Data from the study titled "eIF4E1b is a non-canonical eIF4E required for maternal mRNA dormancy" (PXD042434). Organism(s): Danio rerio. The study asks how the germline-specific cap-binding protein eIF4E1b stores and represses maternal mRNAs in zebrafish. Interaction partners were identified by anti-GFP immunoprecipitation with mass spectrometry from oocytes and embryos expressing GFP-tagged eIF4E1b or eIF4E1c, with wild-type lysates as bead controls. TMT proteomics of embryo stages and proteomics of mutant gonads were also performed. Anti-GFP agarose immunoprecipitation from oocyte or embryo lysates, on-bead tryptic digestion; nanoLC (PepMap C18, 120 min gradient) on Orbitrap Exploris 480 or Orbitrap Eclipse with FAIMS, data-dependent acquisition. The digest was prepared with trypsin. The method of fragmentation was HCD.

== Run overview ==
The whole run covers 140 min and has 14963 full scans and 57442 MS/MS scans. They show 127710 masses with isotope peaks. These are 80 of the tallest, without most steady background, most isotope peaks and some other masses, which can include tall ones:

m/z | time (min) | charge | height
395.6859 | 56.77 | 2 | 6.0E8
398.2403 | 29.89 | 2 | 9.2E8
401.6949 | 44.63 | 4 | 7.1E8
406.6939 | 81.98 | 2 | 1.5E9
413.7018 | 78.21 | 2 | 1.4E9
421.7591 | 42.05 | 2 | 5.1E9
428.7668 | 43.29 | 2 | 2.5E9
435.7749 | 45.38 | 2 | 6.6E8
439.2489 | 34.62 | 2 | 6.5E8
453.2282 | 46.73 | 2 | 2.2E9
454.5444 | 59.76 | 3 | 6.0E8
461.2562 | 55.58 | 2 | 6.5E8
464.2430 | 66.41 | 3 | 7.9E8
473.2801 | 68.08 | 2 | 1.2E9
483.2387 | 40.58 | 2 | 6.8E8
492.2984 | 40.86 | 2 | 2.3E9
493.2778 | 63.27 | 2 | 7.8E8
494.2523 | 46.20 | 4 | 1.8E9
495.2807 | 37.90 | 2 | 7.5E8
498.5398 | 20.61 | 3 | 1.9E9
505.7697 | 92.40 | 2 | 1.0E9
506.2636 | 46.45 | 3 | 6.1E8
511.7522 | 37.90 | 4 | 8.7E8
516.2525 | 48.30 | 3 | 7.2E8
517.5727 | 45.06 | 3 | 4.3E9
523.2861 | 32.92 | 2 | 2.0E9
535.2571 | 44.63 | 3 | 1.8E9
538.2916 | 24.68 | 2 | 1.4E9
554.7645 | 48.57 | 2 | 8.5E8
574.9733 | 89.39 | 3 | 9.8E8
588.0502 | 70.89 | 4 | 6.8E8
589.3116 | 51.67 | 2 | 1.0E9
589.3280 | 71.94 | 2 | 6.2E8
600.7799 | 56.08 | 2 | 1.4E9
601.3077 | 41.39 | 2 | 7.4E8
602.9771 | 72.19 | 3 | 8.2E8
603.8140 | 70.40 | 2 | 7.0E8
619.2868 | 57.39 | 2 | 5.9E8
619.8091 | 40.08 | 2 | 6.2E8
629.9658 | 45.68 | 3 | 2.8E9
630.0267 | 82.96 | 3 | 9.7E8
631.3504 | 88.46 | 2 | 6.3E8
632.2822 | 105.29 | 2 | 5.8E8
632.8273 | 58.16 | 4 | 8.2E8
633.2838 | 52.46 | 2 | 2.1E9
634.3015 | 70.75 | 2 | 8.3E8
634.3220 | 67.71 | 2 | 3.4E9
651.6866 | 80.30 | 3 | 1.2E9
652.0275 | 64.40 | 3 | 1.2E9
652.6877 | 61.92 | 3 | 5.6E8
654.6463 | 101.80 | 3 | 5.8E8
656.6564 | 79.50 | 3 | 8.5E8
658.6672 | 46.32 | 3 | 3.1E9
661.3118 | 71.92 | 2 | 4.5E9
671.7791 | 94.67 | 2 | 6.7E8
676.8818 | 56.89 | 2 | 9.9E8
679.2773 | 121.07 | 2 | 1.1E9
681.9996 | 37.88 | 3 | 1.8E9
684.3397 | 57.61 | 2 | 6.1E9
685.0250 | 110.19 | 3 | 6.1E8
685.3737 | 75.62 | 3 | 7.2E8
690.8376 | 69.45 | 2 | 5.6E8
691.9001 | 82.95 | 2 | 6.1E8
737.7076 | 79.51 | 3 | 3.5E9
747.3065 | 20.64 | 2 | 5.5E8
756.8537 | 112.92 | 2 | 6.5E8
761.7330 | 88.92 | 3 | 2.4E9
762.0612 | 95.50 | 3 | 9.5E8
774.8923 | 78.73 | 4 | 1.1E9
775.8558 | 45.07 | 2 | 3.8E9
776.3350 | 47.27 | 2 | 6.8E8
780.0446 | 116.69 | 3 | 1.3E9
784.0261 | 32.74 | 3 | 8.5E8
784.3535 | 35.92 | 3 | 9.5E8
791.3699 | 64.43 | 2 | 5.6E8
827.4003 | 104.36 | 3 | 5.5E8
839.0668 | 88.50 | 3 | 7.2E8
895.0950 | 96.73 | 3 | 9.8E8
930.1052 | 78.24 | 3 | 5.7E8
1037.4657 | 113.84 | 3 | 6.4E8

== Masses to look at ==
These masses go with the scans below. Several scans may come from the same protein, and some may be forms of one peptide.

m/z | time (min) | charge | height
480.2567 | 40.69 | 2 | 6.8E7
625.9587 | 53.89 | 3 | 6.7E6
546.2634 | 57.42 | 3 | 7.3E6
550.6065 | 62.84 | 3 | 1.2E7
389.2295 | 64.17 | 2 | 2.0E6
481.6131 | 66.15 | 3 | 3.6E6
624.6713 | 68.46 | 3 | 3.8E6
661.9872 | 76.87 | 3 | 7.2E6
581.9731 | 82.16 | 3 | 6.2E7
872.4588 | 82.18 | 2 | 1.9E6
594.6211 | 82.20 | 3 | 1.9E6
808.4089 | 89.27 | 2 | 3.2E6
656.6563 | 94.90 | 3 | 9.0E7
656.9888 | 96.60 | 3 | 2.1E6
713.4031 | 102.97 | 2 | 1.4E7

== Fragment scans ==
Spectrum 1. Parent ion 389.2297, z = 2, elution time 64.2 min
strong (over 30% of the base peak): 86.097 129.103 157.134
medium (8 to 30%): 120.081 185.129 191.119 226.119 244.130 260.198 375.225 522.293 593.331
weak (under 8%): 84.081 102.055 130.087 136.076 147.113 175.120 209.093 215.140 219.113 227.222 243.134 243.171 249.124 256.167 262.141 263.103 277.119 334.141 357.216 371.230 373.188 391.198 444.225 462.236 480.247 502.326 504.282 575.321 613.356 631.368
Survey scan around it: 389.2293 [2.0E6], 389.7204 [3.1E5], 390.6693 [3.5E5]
Peaks accounted for:
260.198,y2
375.225,y3
522.293,y4
593.331,y5
185.129,b2
256.167,b3
243.171,y2-NH3
357.216,y3-H2O
504.282,y4-H2O
575.321,y5-H2O
157.134,a2
191.119,int AF-CO
219.113,int AF
244.130,int DK
263.103,int FD
334.141,int AFD
391.198,int FDK
462.236,int AFDK
84.081,Imm-K-NH3
86.097,Imm-L/I
120.081,Imm-F
Rank 1: AIAFDKL, 95%

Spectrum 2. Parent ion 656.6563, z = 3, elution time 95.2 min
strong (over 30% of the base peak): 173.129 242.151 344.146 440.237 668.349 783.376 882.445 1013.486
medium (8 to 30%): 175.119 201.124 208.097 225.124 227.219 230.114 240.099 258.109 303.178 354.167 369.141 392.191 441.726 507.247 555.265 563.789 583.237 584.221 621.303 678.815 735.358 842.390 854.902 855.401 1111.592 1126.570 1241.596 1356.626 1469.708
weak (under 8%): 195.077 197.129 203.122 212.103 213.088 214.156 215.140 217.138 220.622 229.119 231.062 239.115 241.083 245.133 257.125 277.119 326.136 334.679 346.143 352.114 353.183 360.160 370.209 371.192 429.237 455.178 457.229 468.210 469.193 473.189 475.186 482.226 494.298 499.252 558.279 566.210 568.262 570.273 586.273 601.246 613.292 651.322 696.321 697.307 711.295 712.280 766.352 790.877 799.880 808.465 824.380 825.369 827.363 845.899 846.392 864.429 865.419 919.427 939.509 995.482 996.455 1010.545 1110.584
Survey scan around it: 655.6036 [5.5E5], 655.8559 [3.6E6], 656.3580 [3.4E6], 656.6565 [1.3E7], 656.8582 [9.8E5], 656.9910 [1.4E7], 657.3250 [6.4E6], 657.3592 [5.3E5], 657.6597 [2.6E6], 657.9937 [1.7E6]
Peaks accounted for:
175.119,y1
303.178,y2
440.237,y3
220.622,y3(2+)
555.265,y4
668.349,y5
334.679,y5(2+)
783.376,y6
392.191,y6(2+)
882.445,y7
441.726,y7(2+)
1013.486,y8
507.247,y8(2+)
1126.570,y9
563.789,y9(2+)
1241.596,y10
621.303,y10(2+)
1356.626,y11
678.815,y11(2+)
1469.708,y12
735.358,y12(2+)
799.880,y13(2+)
242.151,b2
370.209,b3
499.252,b4
842.390,b7
651.322,y5-NH3
766.352,y6-NH3
864.429,y7-H2O
865.419,y7-NH3
995.482,y8-H2O
996.455,y8-NH3
790.877,y13-H2O(2+)
854.902,y14-H2O(2+)
855.401,y14-NH3(2+)
919.427,y15-NH3(2+)
225.124,b2-NH3
353.183,b3-NH3
482.226,b4-NH3
824.380,b7-H2O
825.369,b7-NH3
214.156,a2
201.124,int LD-CO
217.138,int LM-CO
229.119,int LD
230.114,int QE-CO
231.062,int DD
240.099,int QE-H2O
245.133,int LM
257.125,int QQ
258.109,int QE
344.146,int LDD
346.143,int MVD
360.160,int DLM
371.192,int QEL
457.229,int LDDL
473.189,int ELDD
475.186,int DDLM
Rank 1: LQQELDDLMVDLDHQR, 99%

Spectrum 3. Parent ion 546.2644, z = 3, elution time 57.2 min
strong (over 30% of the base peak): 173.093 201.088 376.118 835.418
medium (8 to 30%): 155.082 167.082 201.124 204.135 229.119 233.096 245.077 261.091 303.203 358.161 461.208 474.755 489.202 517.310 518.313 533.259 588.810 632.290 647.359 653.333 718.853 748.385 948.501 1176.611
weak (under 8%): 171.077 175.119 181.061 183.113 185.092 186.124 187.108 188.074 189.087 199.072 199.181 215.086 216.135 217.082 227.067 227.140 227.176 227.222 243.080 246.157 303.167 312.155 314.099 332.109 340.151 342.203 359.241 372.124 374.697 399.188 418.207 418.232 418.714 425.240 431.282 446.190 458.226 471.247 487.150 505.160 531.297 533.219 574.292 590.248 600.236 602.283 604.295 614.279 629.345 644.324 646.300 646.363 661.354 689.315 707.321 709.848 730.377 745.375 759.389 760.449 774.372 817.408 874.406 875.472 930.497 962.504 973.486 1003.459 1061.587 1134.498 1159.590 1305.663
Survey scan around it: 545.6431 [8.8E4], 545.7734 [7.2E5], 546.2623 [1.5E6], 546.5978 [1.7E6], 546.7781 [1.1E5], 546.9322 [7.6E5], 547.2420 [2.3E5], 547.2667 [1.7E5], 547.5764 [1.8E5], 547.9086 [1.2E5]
Peaks accounted for:
204.135,y2
303.203,y3
418.232,y4
533.259,y5
661.354,y6
748.385,y7
374.697,y7(2+)
835.418,y8
948.501,y9
474.755,y9(2+)
1061.587,y10
531.297,y10(2+)
1176.611,y11
588.810,y11(2+)
1305.663,y12
653.333,y12(2+)
718.853,y13(2+)
201.088,b2
186.124,y2-H2O
187.108,y2-NH3
644.324,y6-NH3
730.377,y7-H2O
817.408,y8-H2O
930.497,y9-H2O
1159.590,y11-NH3
709.848,y13-H2O(2+)
774.372,y14-H2O(2+)
173.093,a2
183.113,int IS-H2O
199.181,int LI-CO
201.124,int IS
216.135,int SK
217.082,int ED-CO
227.067,int ED-H2O
227.176,int LI
229.119,int DL
233.096,int EM-CO
243.080,int EM-H2O
245.077,int ED
261.091,int EM
303.167,int SSK
340.151,int EDL-H2O
342.203,int DLI
358.161,int EDL
376.118,int MED
446.190,int SKDD
458.226,int KDDV
471.247,int EDLI
489.202,int MEDL
505.160,int EMED
Rank 1: AEMEDLISSKDDVGK, 99%

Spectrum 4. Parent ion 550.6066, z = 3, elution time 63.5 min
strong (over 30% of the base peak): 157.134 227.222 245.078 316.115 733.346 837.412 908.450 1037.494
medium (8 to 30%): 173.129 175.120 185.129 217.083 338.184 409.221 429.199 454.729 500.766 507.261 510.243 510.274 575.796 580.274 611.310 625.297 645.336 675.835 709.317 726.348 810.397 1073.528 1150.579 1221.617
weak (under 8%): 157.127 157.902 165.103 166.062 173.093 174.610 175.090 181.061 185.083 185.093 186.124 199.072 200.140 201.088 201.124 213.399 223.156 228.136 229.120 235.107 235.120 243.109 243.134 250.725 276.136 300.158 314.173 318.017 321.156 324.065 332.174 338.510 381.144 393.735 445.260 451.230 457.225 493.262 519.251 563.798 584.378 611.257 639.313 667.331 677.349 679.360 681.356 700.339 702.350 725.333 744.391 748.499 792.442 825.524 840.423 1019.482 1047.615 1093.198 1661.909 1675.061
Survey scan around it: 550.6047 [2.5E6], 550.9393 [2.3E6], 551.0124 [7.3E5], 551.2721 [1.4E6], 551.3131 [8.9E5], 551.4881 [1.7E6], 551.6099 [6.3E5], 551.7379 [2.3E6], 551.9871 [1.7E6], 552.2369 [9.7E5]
Peaks accounted for:
175.120,y1
451.230,y3
580.274,y4
709.317,y5
837.412,y6
908.450,y7
454.729,y7(2+)
1037.494,y8
519.251,y8(2+)
1150.579,y9
575.796,y9(2+)
1221.617,y10
611.310,y10(2+)
675.835,y11(2+)
733.346,y12(2+)
185.129,b2
300.158,b3
429.199,b4
1019.482,y8-H2O
510.243,y8-H2O(2+)
157.134,a2
173.093,int EA-CO
200.140,int AK
201.088,int EA
201.124,int LD-CO
217.083,int DE-CO
229.120,int LD
243.134,int LE
245.078,int DE
314.173,int EAL
316.115,int DEA
Rank 1: ALDEALEAKEEFER, 99%

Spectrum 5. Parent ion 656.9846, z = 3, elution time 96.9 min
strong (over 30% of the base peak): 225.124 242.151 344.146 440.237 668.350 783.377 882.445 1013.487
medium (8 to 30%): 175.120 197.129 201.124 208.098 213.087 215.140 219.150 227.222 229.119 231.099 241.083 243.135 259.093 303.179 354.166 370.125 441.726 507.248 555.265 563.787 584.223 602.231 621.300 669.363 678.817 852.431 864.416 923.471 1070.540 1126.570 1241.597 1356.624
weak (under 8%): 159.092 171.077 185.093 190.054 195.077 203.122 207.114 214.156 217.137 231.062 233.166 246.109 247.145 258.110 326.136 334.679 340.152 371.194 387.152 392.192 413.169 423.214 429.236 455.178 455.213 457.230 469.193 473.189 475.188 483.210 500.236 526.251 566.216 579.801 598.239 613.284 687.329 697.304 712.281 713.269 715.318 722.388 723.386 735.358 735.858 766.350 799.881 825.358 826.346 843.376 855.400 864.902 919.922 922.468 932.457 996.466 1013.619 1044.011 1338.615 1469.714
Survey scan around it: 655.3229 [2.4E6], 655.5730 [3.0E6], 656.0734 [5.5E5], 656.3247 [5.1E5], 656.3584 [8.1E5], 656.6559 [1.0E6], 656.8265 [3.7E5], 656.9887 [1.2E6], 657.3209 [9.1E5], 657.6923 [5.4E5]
Relative to scan 2, this peptide measures about 0.98 Da heavier. Shared peaks include that scan's y9(2+), y10, y10(2+), y11, y11(2+), y12, y12(2+) and y13(2+). Shifted by that mass: that scan's b3 to 371.194, b4 to 500.236, b7 to 843.376.
Peaks accounted for:
175.120,y1
303.179,y2
440.237,y3
555.265,y4
668.350,y5
334.679,y5(2+)
783.377,y6
392.192,y6(2+)
882.445,y7
441.726,y7(2+)
1013.487,y8
507.248,y8(2+)
1126.570,y9
563.787,y9(2+)
1241.597,y10
621.300,y10(2+)
1356.624,y11
678.817,y11(2+)
1469.714,y12
735.358,y12(2+)
799.881,y13(2+)
242.151,b2
371.194,b3
500.236,b4
843.376,b7
423.214,y3-NH3
766.350,y6-NH3
996.466,y8-NH3
1338.615,y11-H2O
855.400,y14-H2O(2+)
919.922,y15-NH3(2+)
225.124,b2-NH3
354.166,b3-NH3
483.210,b4-NH3
825.358,b7-H2O
826.346,b7-NH3
214.156,a2
201.124,int LD-CO
215.140,int EL-CO
229.119,int LD
231.062,int DD
231.099,int Q[Deamidated]E-CO
241.083,int Q[Deamidated]E-H2O
243.135,int EL
258.110,int QQ[Deamidated]
259.093,int Q[Deamidated]E
344.146,int LDD
387.152,int QQ[Deamidated]E
457.230,int LDDL
473.189,int ELDD
475.188,int DDLM
735.858,y12(2+) iso1
Rank 1: LQQ[Deamidated]ELDDLMVDLDHQR, 95% / LQ[Deamidated]QELDDLMVDLDHQR, 5%
Localization is not certain.

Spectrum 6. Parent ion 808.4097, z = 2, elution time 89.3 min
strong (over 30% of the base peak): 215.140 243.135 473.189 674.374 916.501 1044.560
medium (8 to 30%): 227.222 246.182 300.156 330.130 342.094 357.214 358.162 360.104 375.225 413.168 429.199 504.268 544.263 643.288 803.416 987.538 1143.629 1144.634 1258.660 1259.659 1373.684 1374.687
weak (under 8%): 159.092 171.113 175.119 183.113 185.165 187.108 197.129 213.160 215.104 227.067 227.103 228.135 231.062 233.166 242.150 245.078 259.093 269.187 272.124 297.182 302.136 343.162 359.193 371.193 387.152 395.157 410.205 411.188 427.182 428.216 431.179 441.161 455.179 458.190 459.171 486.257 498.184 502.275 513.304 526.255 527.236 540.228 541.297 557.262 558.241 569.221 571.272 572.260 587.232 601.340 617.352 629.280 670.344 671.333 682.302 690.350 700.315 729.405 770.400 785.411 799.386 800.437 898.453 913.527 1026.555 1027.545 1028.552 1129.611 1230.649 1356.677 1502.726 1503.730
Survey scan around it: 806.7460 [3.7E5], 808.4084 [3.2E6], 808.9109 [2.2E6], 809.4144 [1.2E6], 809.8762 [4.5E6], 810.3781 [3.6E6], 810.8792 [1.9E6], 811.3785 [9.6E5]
Peaks accounted for:
246.182,y2
375.225,y3
504.268,y4
617.352,y5
674.374,y6
803.416,y7
916.501,y8
987.538,y9
1044.560,y10
1143.629,y11
1258.660,y12
1373.684,y13
1502.726,y14
243.135,b2
358.162,b3
473.189,b4
572.260,b5
629.280,b6
700.315,b7
357.214,y3-H2O
486.257,y4-H2O
785.411,y7-H2O
1026.555,y10-H2O
455.179,b4-H2O
682.302,b7-H2O
215.140,a2
544.263,a5
171.113,int GL
187.108,int DV-CO
215.104,int DV
227.067,int ED-H2O
228.135,int VGA
231.062,int DD
242.150,int GAL
245.078,int ED
259.093,int EE
272.124,int DVG
300.156,int LEG
330.130,int DDV
342.094,int EDD-H2O
343.162,int DVGA
360.104,int EDD
371.193,int GALE
387.152,int DDVG
429.199,int EGLE
459.171,int EDDV
1144.634,y11 iso1
1259.659,y12 iso1
1374.687,y13 iso1
1503.730,y14 iso1
Rank 1: LEDDVGALEGLEEVK, 99%

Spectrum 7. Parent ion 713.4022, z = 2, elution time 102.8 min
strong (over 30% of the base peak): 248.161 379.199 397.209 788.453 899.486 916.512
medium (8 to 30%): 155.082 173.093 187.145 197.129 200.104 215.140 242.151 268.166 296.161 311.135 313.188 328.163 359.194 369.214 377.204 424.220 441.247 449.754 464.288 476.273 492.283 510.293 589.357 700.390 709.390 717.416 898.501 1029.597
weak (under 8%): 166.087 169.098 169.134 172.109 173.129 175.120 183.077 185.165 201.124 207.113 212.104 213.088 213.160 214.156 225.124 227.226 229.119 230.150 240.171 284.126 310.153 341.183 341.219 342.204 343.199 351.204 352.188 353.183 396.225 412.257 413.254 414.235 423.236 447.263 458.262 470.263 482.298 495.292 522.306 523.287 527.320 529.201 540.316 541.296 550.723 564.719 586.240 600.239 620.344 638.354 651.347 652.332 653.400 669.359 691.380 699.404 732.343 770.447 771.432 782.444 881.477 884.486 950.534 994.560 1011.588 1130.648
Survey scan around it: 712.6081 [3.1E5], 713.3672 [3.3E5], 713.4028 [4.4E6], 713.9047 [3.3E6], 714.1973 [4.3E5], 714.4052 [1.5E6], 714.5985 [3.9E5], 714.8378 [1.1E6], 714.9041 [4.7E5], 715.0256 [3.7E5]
Peaks accounted for:
248.161,y2
377.204,y3
476.273,y4
589.357,y5
717.416,y6
788.453,y7
916.512,y8
1029.597,y9
1130.648,y10
225.124,b2
296.161,b3
397.209,b4
510.293,b5
638.354,b6
709.390,b7
950.534,b9
230.150,y2-H2O
359.194,y3-H2O
458.262,y4-H2O
699.404,y6-H2O
700.390,y6-NH3
770.447,y7-H2O
771.432,y7-NH3
898.501,y8-H2O
899.486,y8-NH3
449.754,y8-H2O(2+)
1011.588,y9-H2O
207.113,b2-H2O
379.199,b4-H2O
492.283,b5-H2O
620.344,b6-H2O
691.380,b7-H2O
197.129,a2
268.166,a3
369.214,a4
482.298,a5
155.082,int AT-H2O
172.109,int QA-CO
173.093,int AT
185.165,int LV-CO
187.145,int TL-CO
200.104,int QA
201.124,int VE-CO
213.160,int LV
214.156,int LQ-CO
215.140,int TL
229.119,int VE
242.151,int LQ
313.188,int LQA
328.163,int QAQ
341.219,int QLV
342.204,int LVE
343.199,int TLQ
412.257,int AQLV
414.235,int ATLQ
441.247,int LQAQ
470.263,int QLVE
Rank 1: [Gln->pyro-Glu]-QLATLQAQLVETK, 99%

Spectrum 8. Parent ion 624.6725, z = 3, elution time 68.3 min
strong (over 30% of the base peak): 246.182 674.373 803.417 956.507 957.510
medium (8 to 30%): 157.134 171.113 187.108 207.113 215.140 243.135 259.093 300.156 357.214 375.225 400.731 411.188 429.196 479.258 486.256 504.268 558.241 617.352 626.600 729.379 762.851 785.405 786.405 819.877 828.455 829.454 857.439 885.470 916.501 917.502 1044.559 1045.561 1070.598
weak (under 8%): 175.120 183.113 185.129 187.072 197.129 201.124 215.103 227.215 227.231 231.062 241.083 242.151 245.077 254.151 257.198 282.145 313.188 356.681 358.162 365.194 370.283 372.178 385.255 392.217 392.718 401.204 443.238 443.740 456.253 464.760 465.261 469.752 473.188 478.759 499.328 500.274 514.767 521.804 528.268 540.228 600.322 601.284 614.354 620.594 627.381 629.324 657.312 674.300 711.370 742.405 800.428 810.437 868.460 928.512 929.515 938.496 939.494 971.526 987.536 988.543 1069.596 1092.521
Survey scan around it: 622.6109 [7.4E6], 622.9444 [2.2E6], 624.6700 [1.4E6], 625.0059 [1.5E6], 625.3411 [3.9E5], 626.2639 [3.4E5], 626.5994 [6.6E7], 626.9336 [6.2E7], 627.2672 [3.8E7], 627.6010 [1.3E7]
Against scan 6, this peptide measures about 256.19 Da heavier. Shared peaks include scan 6's y3, y4, y5, y6, y7, y8, y9 and y10. Shifted by that mass: that scan's b2 to 499.328 (b4 here), b3 to 614.354 (b5 here), b4 to 729.379 (b6 here), b5 to 828.455 (b7 here), b6 to 885.470 (b8 here).
Peaks accounted for:
246.182,y2
375.225,y3
504.268,y4
617.352,y5
674.373,y6
803.417,y7
916.501,y8
987.536,y9
1044.559,y10
257.198,b2
370.283,b3
499.328,b4
614.354,b5
729.379,b6
365.194,b6(2+)
828.455,b7
885.470,b8
443.238,b8(2+)
956.507,b9
478.759,b9(2+)
1069.596,b10
357.214,y3-H2O
486.256,y4-H2O
600.322,y5-NH3
785.405,y7-H2O
711.370,b6-H2O
356.681,b6-NH3(2+)
810.437,b7-H2O
938.496,b9-H2O
469.752,b9-H2O(2+)
928.512,a9
157.134,int AL-CO
171.113,int GL
185.129,int AL
187.072,int EG
187.108,int DV-CO
215.103,int DV
215.140,int LE-CO
231.062,int DD
241.083,int EE-H2O
242.151,int GAL
243.135,int LE
245.077,int ED
259.093,int EE
282.145,int LEG-H2O
300.156,int LEG
358.162,int LED
372.178,int LEE
429.196,int EGLE
473.188,int LEDD
829.454,b7 iso1
917.502,y8 iso1
957.510,b9 iso1
988.543,y9 iso1
Rank 1: KKLEDDVGALEGLEEVK, 99%

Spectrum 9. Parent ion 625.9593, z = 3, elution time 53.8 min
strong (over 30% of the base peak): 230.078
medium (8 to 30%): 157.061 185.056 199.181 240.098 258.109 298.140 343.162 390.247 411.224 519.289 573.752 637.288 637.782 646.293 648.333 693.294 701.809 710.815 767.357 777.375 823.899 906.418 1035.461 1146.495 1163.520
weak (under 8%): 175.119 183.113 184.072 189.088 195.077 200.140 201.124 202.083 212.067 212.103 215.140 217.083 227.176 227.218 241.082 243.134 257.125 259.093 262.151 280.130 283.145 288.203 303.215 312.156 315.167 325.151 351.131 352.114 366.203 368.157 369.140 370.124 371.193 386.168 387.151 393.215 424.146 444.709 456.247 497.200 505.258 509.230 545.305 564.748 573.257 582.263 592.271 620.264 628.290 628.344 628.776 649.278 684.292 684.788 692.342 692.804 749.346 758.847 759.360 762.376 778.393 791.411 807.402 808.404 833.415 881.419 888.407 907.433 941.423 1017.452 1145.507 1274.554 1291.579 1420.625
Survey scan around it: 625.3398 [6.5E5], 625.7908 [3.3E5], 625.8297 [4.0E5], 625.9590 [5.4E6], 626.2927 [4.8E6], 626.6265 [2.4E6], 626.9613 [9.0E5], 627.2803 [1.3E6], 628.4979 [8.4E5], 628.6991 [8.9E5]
Peaks accounted for:
303.215,y2
390.247,y3
519.289,y4
648.333,y5
777.375,y6
906.418,y7
1035.461,y8
1163.520,y9
582.263,y9(2+)
1291.579,y10
646.293,y10(2+)
1420.625,y11
710.815,y11(2+)
767.357,y12(2+)
823.899,y13(2+)
881.419,y14(2+)
230.078,b2
343.162,b3
456.247,b4
759.360,y6-H2O
888.407,y7-H2O
444.709,y7-H2O(2+)
1017.452,y8-H2O
509.230,y8-H2O(2+)
1145.507,y9-H2O
1146.495,y9-NH3
573.257,y9-H2O(2+)
573.752,y9-NH3(2+)
1274.554,y10-NH3
637.288,y10-H2O(2+)
637.782,y10-NH3(2+)
701.809,y11-H2O(2+)
758.847,y12-NH3(2+)
212.067,b2-H2O
325.151,b3-H2O
202.083,a2
315.167,a3
189.088,int ES-CO
199.181,int LL-CO
215.140,int LE-CO
217.083,int ES
227.176,int LL
240.098,int EQ-H2O
241.082,int EE-H2O
243.134,int LE
257.125,int QQ
258.109,int EQ
259.093,int EE
368.157,int EQQ-H2O
369.140,int QEE-H2O
371.193,int LEQ
386.168,int EQQ
387.151,int QEE
Rank 1: NN[Deamidated]LLEQQEEEEESRK, 65% / N[Deamidated]NLLEQQEEEEESRK, 35%
Localization is not certain.

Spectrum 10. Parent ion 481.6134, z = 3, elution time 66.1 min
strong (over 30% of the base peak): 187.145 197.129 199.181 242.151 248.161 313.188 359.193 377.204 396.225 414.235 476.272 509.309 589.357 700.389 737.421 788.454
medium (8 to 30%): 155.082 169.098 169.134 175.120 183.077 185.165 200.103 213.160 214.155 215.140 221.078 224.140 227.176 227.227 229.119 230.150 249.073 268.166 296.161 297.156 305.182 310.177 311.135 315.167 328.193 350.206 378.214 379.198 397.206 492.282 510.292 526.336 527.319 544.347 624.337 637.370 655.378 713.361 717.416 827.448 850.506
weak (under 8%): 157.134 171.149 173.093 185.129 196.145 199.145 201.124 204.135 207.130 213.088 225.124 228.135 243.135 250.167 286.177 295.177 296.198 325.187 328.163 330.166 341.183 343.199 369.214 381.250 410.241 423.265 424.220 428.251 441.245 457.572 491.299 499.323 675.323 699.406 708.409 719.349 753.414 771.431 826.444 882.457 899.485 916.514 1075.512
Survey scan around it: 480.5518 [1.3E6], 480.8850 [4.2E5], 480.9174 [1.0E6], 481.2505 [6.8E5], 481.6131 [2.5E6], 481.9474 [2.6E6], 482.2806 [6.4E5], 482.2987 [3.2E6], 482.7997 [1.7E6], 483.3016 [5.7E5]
Compared with scan 7, the neutral mass is about 17.03 Da heavier. Shared peaks include that scan's y2, y3, y4, y5, y6, y7 and y8. Moved by the same mass: that scan's b2 to 242.151, b3 to 313.188, b4 to 414.235, b5 to 527.319, b6 to 655.378.
Peaks accounted for:
248.161,y2
377.204,y3
476.272,y4
589.357,y5
717.416,y6
788.454,y7
916.514,y8
242.151,b2
313.188,b3
414.235,b4
527.319,b5
655.378,b6
230.150,y2-H2O
359.193,y3-H2O
286.177,y5-H2O(2+)
699.406,y6-H2O
700.389,y6-NH3
350.206,y6-H2O(2+)
771.431,y7-NH3
899.485,y8-NH3
224.140,b2-H2O
225.124,b2-NH3
296.161,b3-NH3
396.225,b4-H2O
397.206,b4-NH3
509.309,b5-H2O
510.292,b5-NH3
637.370,b6-H2O
708.409,b7-H2O
214.155,a2
499.323,a5
155.082,int AT-H2O
157.134,int LA-CO
173.093,int AT
185.129,int LA
185.165,int LV-CO
187.145,int TL-CO
197.129,int TL-H2O
200.103,int QA
201.124,int VE-CO
213.160,int LV
215.140,int TL
229.119,int VE
325.187,int TLQ-H2O
328.163,int QAQ
330.166,int VET
343.199,int TLQ
441.245,int LQAQ
Rank 1: QLATLQAQLVETK, 99%

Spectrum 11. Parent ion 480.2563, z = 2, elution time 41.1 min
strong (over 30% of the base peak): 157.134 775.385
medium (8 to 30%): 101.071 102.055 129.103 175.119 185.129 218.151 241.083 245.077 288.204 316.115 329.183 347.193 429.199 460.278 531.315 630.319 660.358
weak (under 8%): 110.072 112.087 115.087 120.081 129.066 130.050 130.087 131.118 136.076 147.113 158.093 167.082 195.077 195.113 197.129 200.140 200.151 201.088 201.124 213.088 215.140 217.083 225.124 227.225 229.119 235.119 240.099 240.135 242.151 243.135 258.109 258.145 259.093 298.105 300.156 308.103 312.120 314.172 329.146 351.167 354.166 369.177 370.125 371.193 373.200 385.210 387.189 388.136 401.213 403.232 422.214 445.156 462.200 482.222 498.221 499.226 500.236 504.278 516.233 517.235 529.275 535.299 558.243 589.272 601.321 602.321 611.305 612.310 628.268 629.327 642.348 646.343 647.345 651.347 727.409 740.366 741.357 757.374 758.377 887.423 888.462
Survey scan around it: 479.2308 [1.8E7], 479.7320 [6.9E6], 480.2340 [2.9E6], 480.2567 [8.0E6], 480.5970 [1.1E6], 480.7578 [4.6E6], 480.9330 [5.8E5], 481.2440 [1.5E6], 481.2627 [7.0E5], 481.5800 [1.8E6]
Relative to scan 4, this peptide measures about 690.30 Da lighter. Recurring here: that scan's b2, b3 and b4. Shifted by that mass: that scan's y6 to 147.113 (y1 here), y7 to 218.151 (y2 here), y8 to 347.193 (y3 here), y9 to 460.278 (y4 here), y10 to 531.315 (y5 here).
Peaks accounted for:
147.113,y1
218.151,y2
347.193,y3
460.278,y4
531.315,y5
660.358,y6
775.385,y7
888.462,y8
185.129,b2
300.156,b3
429.199,b4
500.236,b5
129.103,y1-H2O
130.087,y1-NH3
200.140,y2-H2O
201.124,y2-NH3
329.183,y3-H2O
642.348,y6-H2O
757.374,y7-H2O
482.222,b5-H2O
157.134,a2
201.088,int EA
215.140,int LE-CO
217.083,int DE-CO
225.124,int LE-H2O
229.119,int LD
243.135,int LE
245.077,int DE
298.105,int DEA-H2O
314.172,int EAL
316.115,int DEA
385.210,int ALEA
102.055,Imm-E
Rank 1: ALDEALEAK, 99%

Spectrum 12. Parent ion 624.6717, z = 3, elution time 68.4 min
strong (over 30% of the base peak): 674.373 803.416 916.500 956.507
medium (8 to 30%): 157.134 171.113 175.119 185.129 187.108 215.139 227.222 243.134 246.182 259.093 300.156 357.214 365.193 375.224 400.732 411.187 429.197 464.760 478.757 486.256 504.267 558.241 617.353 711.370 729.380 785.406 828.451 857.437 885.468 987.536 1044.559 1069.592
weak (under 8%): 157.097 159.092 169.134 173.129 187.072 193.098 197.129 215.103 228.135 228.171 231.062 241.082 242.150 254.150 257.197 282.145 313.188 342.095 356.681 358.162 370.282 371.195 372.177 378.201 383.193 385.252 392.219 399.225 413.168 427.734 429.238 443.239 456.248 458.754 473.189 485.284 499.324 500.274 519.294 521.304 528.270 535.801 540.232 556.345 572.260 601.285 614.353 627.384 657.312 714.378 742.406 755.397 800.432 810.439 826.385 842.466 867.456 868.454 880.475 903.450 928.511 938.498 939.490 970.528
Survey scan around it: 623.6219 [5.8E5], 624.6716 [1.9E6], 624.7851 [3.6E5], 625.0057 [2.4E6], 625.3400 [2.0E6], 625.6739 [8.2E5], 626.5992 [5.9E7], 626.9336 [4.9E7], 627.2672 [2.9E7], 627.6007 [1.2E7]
Same precursor as scan 8 and at about the same time. Shared peaks include that scan's y3, y4, y5, y6, y7, y8, y9 and y10.
Peaks accounted for:
246.182,y2
375.224,y3
504.267,y4
617.353,y5
674.373,y6
803.416,y7
916.500,y8
458.754,y8(2+)
987.536,y9
1044.559,y10
257.197,b2
370.282,b3
499.324,b4
614.353,b5
729.380,b6
365.193,b6(2+)
828.451,b7
885.468,b8
443.239,b8(2+)
956.507,b9
478.757,b9(2+)
1069.592,b10
228.171,y2-H2O
357.214,y3-H2O
486.256,y4-H2O
785.406,y7-H2O
711.370,b6-H2O
356.681,b6-NH3(2+)
810.439,b7-H2O
867.456,b8-H2O
938.498,b9-H2O
928.511,a9
157.097,int VG
157.134,int AL-CO
171.113,int GL
185.129,int AL
187.072,int EG
187.108,int DV-CO
215.103,int DV
215.139,int LE-CO
228.135,int VGA
231.062,int DD
241.082,int EE-H2O
242.150,int GAL
243.134,int LE
259.093,int EE
282.145,int LEG-H2O
300.156,int LEG
358.162,int LED
371.195,int GALE
372.177,int LEE
429.197,int EGLE
473.189,int LEDD
Rank 1: KKLEDDVGALEGLEEVK, 99%

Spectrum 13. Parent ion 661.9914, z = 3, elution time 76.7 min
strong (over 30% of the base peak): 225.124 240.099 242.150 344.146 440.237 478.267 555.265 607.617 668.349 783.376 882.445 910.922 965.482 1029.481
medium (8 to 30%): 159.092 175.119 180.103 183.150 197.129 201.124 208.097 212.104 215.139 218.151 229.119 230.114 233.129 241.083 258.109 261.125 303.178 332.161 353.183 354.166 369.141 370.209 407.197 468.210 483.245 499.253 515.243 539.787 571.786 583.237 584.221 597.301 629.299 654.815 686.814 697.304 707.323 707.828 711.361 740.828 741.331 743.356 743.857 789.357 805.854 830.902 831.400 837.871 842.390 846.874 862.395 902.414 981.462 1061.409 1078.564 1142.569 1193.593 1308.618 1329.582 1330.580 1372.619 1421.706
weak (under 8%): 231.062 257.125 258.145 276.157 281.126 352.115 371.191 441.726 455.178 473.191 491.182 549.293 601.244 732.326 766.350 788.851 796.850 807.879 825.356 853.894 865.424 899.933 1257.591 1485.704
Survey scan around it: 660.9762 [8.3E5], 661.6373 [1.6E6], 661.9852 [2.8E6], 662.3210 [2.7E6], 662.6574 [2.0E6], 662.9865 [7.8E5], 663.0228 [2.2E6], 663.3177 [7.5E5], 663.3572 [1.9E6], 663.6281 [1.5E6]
Compared with scan 2, this peptide measures about 16.01 Da heavier. Recurring here: that scan's y1, y2, y3, y4, y5, y6, y7 and y7(2+). Shifted by that mass, divided by the ion's charge: that scan's y8 to 1029.481, y8(2+) to 515.243, y9 to 1142.569, y9(2+) to 571.786, y10 to 1257.591.
Peaks accounted for:
175.119,y1
303.178,y2
440.237,y3
555.265,y4
668.349,y5
783.376,y6
882.445,y7
441.726,y7(2+)
1029.481,y8
515.243,y8(2+)
1142.569,y9
571.786,y9(2+)
1257.591,y10
629.299,y10(2+)
1372.619,y11
686.814,y11(2+)
1485.704,y12
743.356,y12(2+)
807.879,y13(2+)
242.150,b2
370.209,b3
499.253,b4
842.390,b7
766.350,y6-NH3
865.424,y7-NH3
965.482,y8-CH4SO
483.245,y8-CH4SO(2+)
1078.564,y9-CH4SO
539.787,y9-CH4SO(2+)
1193.593,y10-CH4SO
597.301,y10-CH4SO(2+)
1308.618,y11-CH4SO
654.815,y11-CH4SO(2+)
1421.706,y12-CH4SO
711.361,y12-CH4SO(2+)
225.124,b2-NH3
353.183,b3-NH3
201.124,int LD-CO
229.119,int LD
230.114,int QE-CO
231.062,int DD
240.099,int QE-H2O
257.125,int QQ
258.109,int QE
344.146,int LDD
371.191,int QEL
473.191,int ELDD
491.182,int DDLM[Oxidation]
743.857,y12(2+) iso1
Rank 1: LQQELDDLM[Oxidation]VDLDHQR, 90%

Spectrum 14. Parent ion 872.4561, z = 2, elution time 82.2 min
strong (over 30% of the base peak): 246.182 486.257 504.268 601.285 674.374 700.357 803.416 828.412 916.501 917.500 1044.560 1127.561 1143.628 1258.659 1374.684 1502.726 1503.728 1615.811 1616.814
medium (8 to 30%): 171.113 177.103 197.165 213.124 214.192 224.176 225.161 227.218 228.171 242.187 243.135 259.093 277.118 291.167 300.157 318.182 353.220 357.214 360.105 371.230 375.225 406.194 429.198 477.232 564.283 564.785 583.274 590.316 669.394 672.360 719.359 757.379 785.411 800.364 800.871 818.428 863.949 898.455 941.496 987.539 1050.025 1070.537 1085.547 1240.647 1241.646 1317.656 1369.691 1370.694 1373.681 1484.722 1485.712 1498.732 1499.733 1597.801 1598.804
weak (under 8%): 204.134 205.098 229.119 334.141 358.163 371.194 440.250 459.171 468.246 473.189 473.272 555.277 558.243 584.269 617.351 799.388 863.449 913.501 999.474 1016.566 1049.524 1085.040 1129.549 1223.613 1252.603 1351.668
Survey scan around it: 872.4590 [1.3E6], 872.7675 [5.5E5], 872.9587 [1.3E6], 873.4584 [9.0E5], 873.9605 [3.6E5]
Relative to scan 6, this peptide measures about 128.09 Da heavier. The peaks in common include scan 6's y7, y8, y9, y10, y11, y12, y13 and y14. Shifted by that mass: that scan's b2 to 371.230 (b3 here), b3 to 486.257 (b4 here), b4 to 601.285 (b5 here), b5 to 700.357 (b6 here), b6 to 757.379 (b7 here).
Peaks accounted for:
246.182,y2
375.225,y3
504.268,y4
617.351,y5
674.374,y6
803.416,y7
916.501,y8
987.539,y9
1044.560,y10
1143.628,y11
1258.659,y12
1373.681,y13
1502.726,y14
1615.811,y15
242.187,b2
371.230,b3
486.257,b4
601.285,b5
700.357,b6
757.379,b7
828.412,b8
941.496,b9
1070.537,b10
1127.561,b11
564.283,b11(2+)
1240.647,b12
1369.691,b13
1498.732,b14
1597.801,b15
228.171,y2-H2O
357.214,y3-H2O
785.411,y7-H2O
1484.722,y14-H2O
1485.712,y14-NH3
224.176,b2-H2O
225.161,b2-NH3
353.220,b3-H2O
468.246,b4-H2O
583.274,b5-H2O
406.194,b8-NH3(2+)
555.277,b11-H2O(2+)
1223.613,b12-NH3
1351.668,b13-H2O
214.192,a2
672.360,a6
913.501,a9
863.449,parent-H2O(2+)
863.949,parent-NH3(2+)
171.113,int GL
229.119,int EV
243.135,int LE
259.093,int EE
300.157,int LEG
358.163,int LED
360.105,int EDD
371.194,int GALE
429.198,int EGLE
459.171,int EDDV
473.189,int LEDD
564.785,b11(2+) iso1
917.500,y8 iso1
1241.646,b12 iso1
1370.694,b13 iso1
1374.684,y13 iso1
1499.733,b14 iso1
1503.728,y14 iso1
1598.804,b15 iso1
1616.814,y15 iso1
Rank 1: KLEDDVGALEGLEEVK, 99%

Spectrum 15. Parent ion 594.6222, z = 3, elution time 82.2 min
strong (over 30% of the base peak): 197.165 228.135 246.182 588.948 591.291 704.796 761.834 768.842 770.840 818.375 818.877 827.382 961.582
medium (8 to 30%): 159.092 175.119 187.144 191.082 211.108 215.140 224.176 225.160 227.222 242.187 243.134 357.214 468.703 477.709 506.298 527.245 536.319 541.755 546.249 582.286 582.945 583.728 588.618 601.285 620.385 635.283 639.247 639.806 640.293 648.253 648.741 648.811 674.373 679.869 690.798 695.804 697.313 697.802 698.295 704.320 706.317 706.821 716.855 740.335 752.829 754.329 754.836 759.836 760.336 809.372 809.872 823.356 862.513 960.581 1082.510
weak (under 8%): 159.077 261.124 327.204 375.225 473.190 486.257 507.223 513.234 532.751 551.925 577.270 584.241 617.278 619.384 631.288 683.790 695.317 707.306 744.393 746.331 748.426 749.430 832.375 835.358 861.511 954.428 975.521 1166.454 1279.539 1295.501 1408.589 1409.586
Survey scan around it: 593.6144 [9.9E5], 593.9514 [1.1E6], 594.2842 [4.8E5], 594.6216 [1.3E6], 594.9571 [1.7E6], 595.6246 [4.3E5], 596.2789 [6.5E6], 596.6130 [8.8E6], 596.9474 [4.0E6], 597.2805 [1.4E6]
Compared with scan 14, the neutral mass is about 37.95 Da heavier. The peaks in common include scan 14's b2, b4, b5, y2, y3 and y6. Moved by the same mass: that scan's y10 to 1082.510.
Peaks accounted for:
246.182,y2
375.225,y3
674.373,y6
1082.510,y10
541.755,y10(2+)
591.291,y11(2+)
648.811,y12(2+)
706.317,y13(2+)
770.840,y14(2+)
827.382,y15(2+)
551.925,y15(3+)
242.187,b2
486.257,b4
601.285,b5
639.806,b12(2+)
704.320,b13(2+)
768.842,b14(2+)
818.375,b15(2+)
357.214,y3-H2O
823.356,y7-H2O
532.751,y10-H2O(2+)
582.286,y11-H2O(2+)
640.293,y12-NH3(2+)
697.313,y13-H2O(2+)
697.802,y13-NH3(2+)
761.834,y14-H2O(2+)
224.176,b2-H2O
225.160,b2-NH3
631.288,b12-NH3(2+)
695.317,b13-H2O(2+)
695.804,b13-NH3(2+)
759.836,b14-H2O(2+)
760.336,b14-NH3(2+)
809.372,b15-H2O(2+)
588.618,parent-H2O(3+)
588.948,parent-NH3(3+)
215.140,int LE-CO
228.135,int VGA
243.134,int LE
473.190,int LEDD
706.821,y13(2+) iso1
809.872,b15-H2O(2+) iso1
818.877,b15(2+) iso1
Rank 1: KLEDDVGALEGLEEVK, carrying a calcium ion in place of two protons (+37.947 Da) at an undetermined site, 90%

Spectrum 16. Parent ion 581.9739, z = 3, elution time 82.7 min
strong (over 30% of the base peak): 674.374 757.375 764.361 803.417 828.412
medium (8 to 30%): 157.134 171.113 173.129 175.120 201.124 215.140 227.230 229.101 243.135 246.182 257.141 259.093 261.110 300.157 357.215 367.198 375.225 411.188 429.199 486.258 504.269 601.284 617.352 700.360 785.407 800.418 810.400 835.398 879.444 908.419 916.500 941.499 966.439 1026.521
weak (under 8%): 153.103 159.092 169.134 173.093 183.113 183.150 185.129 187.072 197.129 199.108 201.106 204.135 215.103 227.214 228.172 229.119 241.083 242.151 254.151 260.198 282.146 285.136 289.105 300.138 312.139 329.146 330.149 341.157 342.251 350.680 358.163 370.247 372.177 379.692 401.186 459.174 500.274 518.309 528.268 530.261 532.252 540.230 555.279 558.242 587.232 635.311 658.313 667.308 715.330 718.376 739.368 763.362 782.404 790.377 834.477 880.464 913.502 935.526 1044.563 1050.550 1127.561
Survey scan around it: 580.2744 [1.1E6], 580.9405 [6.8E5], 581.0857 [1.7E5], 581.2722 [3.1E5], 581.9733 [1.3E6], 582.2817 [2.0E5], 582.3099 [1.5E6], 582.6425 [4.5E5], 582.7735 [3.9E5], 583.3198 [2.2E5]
Same neutral mass as scan 14, at another charge. Shared peaks include that scan's y2, y3, y4, y5, y6, y7, y8 and y10.
Peaks accounted for:
246.182,y2
375.225,y3
504.269,y4
617.352,y5
674.374,y6
803.417,y7
916.500,y8
1044.563,y10
486.258,b4
601.284,b5
700.360,b6
350.680,b6(2+)
757.375,b7
828.412,b8
941.499,b9
1127.561,b11
228.172,y2-H2O
357.215,y3-H2O
785.407,y7-H2O
739.368,b7-H2O
810.400,b8-H2O
555.279,b11-H2O(2+)
800.418,a8
913.502,a9
157.134,int AL-CO
171.113,int GL
185.129,int AL
187.072,int EG
201.124,int EV-CO
215.103,int DV
215.140,int LE-CO
229.119,int EV
241.083,int EE-H2O
242.151,int GAL
243.135,int LE
259.093,int EE
282.146,int LEG-H2O
300.157,int LEG
358.163,int LED
372.177,int LEE
429.199,int EGLE
459.174,int EDDV
Rank 1: KLEDDVGALEGLEEVK, 99%

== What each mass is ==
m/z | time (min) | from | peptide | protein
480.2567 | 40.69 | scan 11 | ALDEALEAK | myh10
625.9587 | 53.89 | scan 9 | NN[Deamidated]LLEQQEEEEESRK (site uncertain) | myh10
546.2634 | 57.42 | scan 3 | AEMEDLISSKDDVGK | myh10
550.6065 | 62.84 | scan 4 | ALDEALEAKEEFER | myh10
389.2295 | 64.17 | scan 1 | AIAFDKL | myh10
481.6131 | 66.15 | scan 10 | QLATLQAQLVETK | myh10
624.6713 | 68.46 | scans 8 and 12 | KKLEDDVGALEGLEEVK | myh10
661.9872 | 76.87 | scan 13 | LQQELDDLM[Oxidation]VDLDHQR | myh10
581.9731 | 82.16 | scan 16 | KLEDDVGALEGLEEVK | myh10
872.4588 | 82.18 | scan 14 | KLEDDVGALEGLEEVK | myh10
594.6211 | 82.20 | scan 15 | KLEDDVGALEGLEEVK + a calcium ion in place of two protons (+37.947 Da) (site open) | myh10
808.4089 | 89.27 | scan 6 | LEDDVGALEGLEEVK | myh10
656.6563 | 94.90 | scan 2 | LQQELDDLMVDLDHQR | myh10
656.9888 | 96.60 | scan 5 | LQQ[Deamidated]ELDDLMVDLDHQR (site uncertain) | myh10
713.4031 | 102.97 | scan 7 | [Gln->pyro-Glu]-QLATLQAQLVETK | myh10

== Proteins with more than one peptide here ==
- Scans 1, 2, 3, 4, 5, 6, 7, 8, 9, 10, 11, 12, 13, 14, 15 and 16: 10 peptides of Myosin-10 isoform X1 (myh10, A0A8M3BA62). These scans cover residues 1387-1401, 1406-1435, 1453-1459, 1466-1481, 1532-1545 and 1552-1566 of its 2014 residues.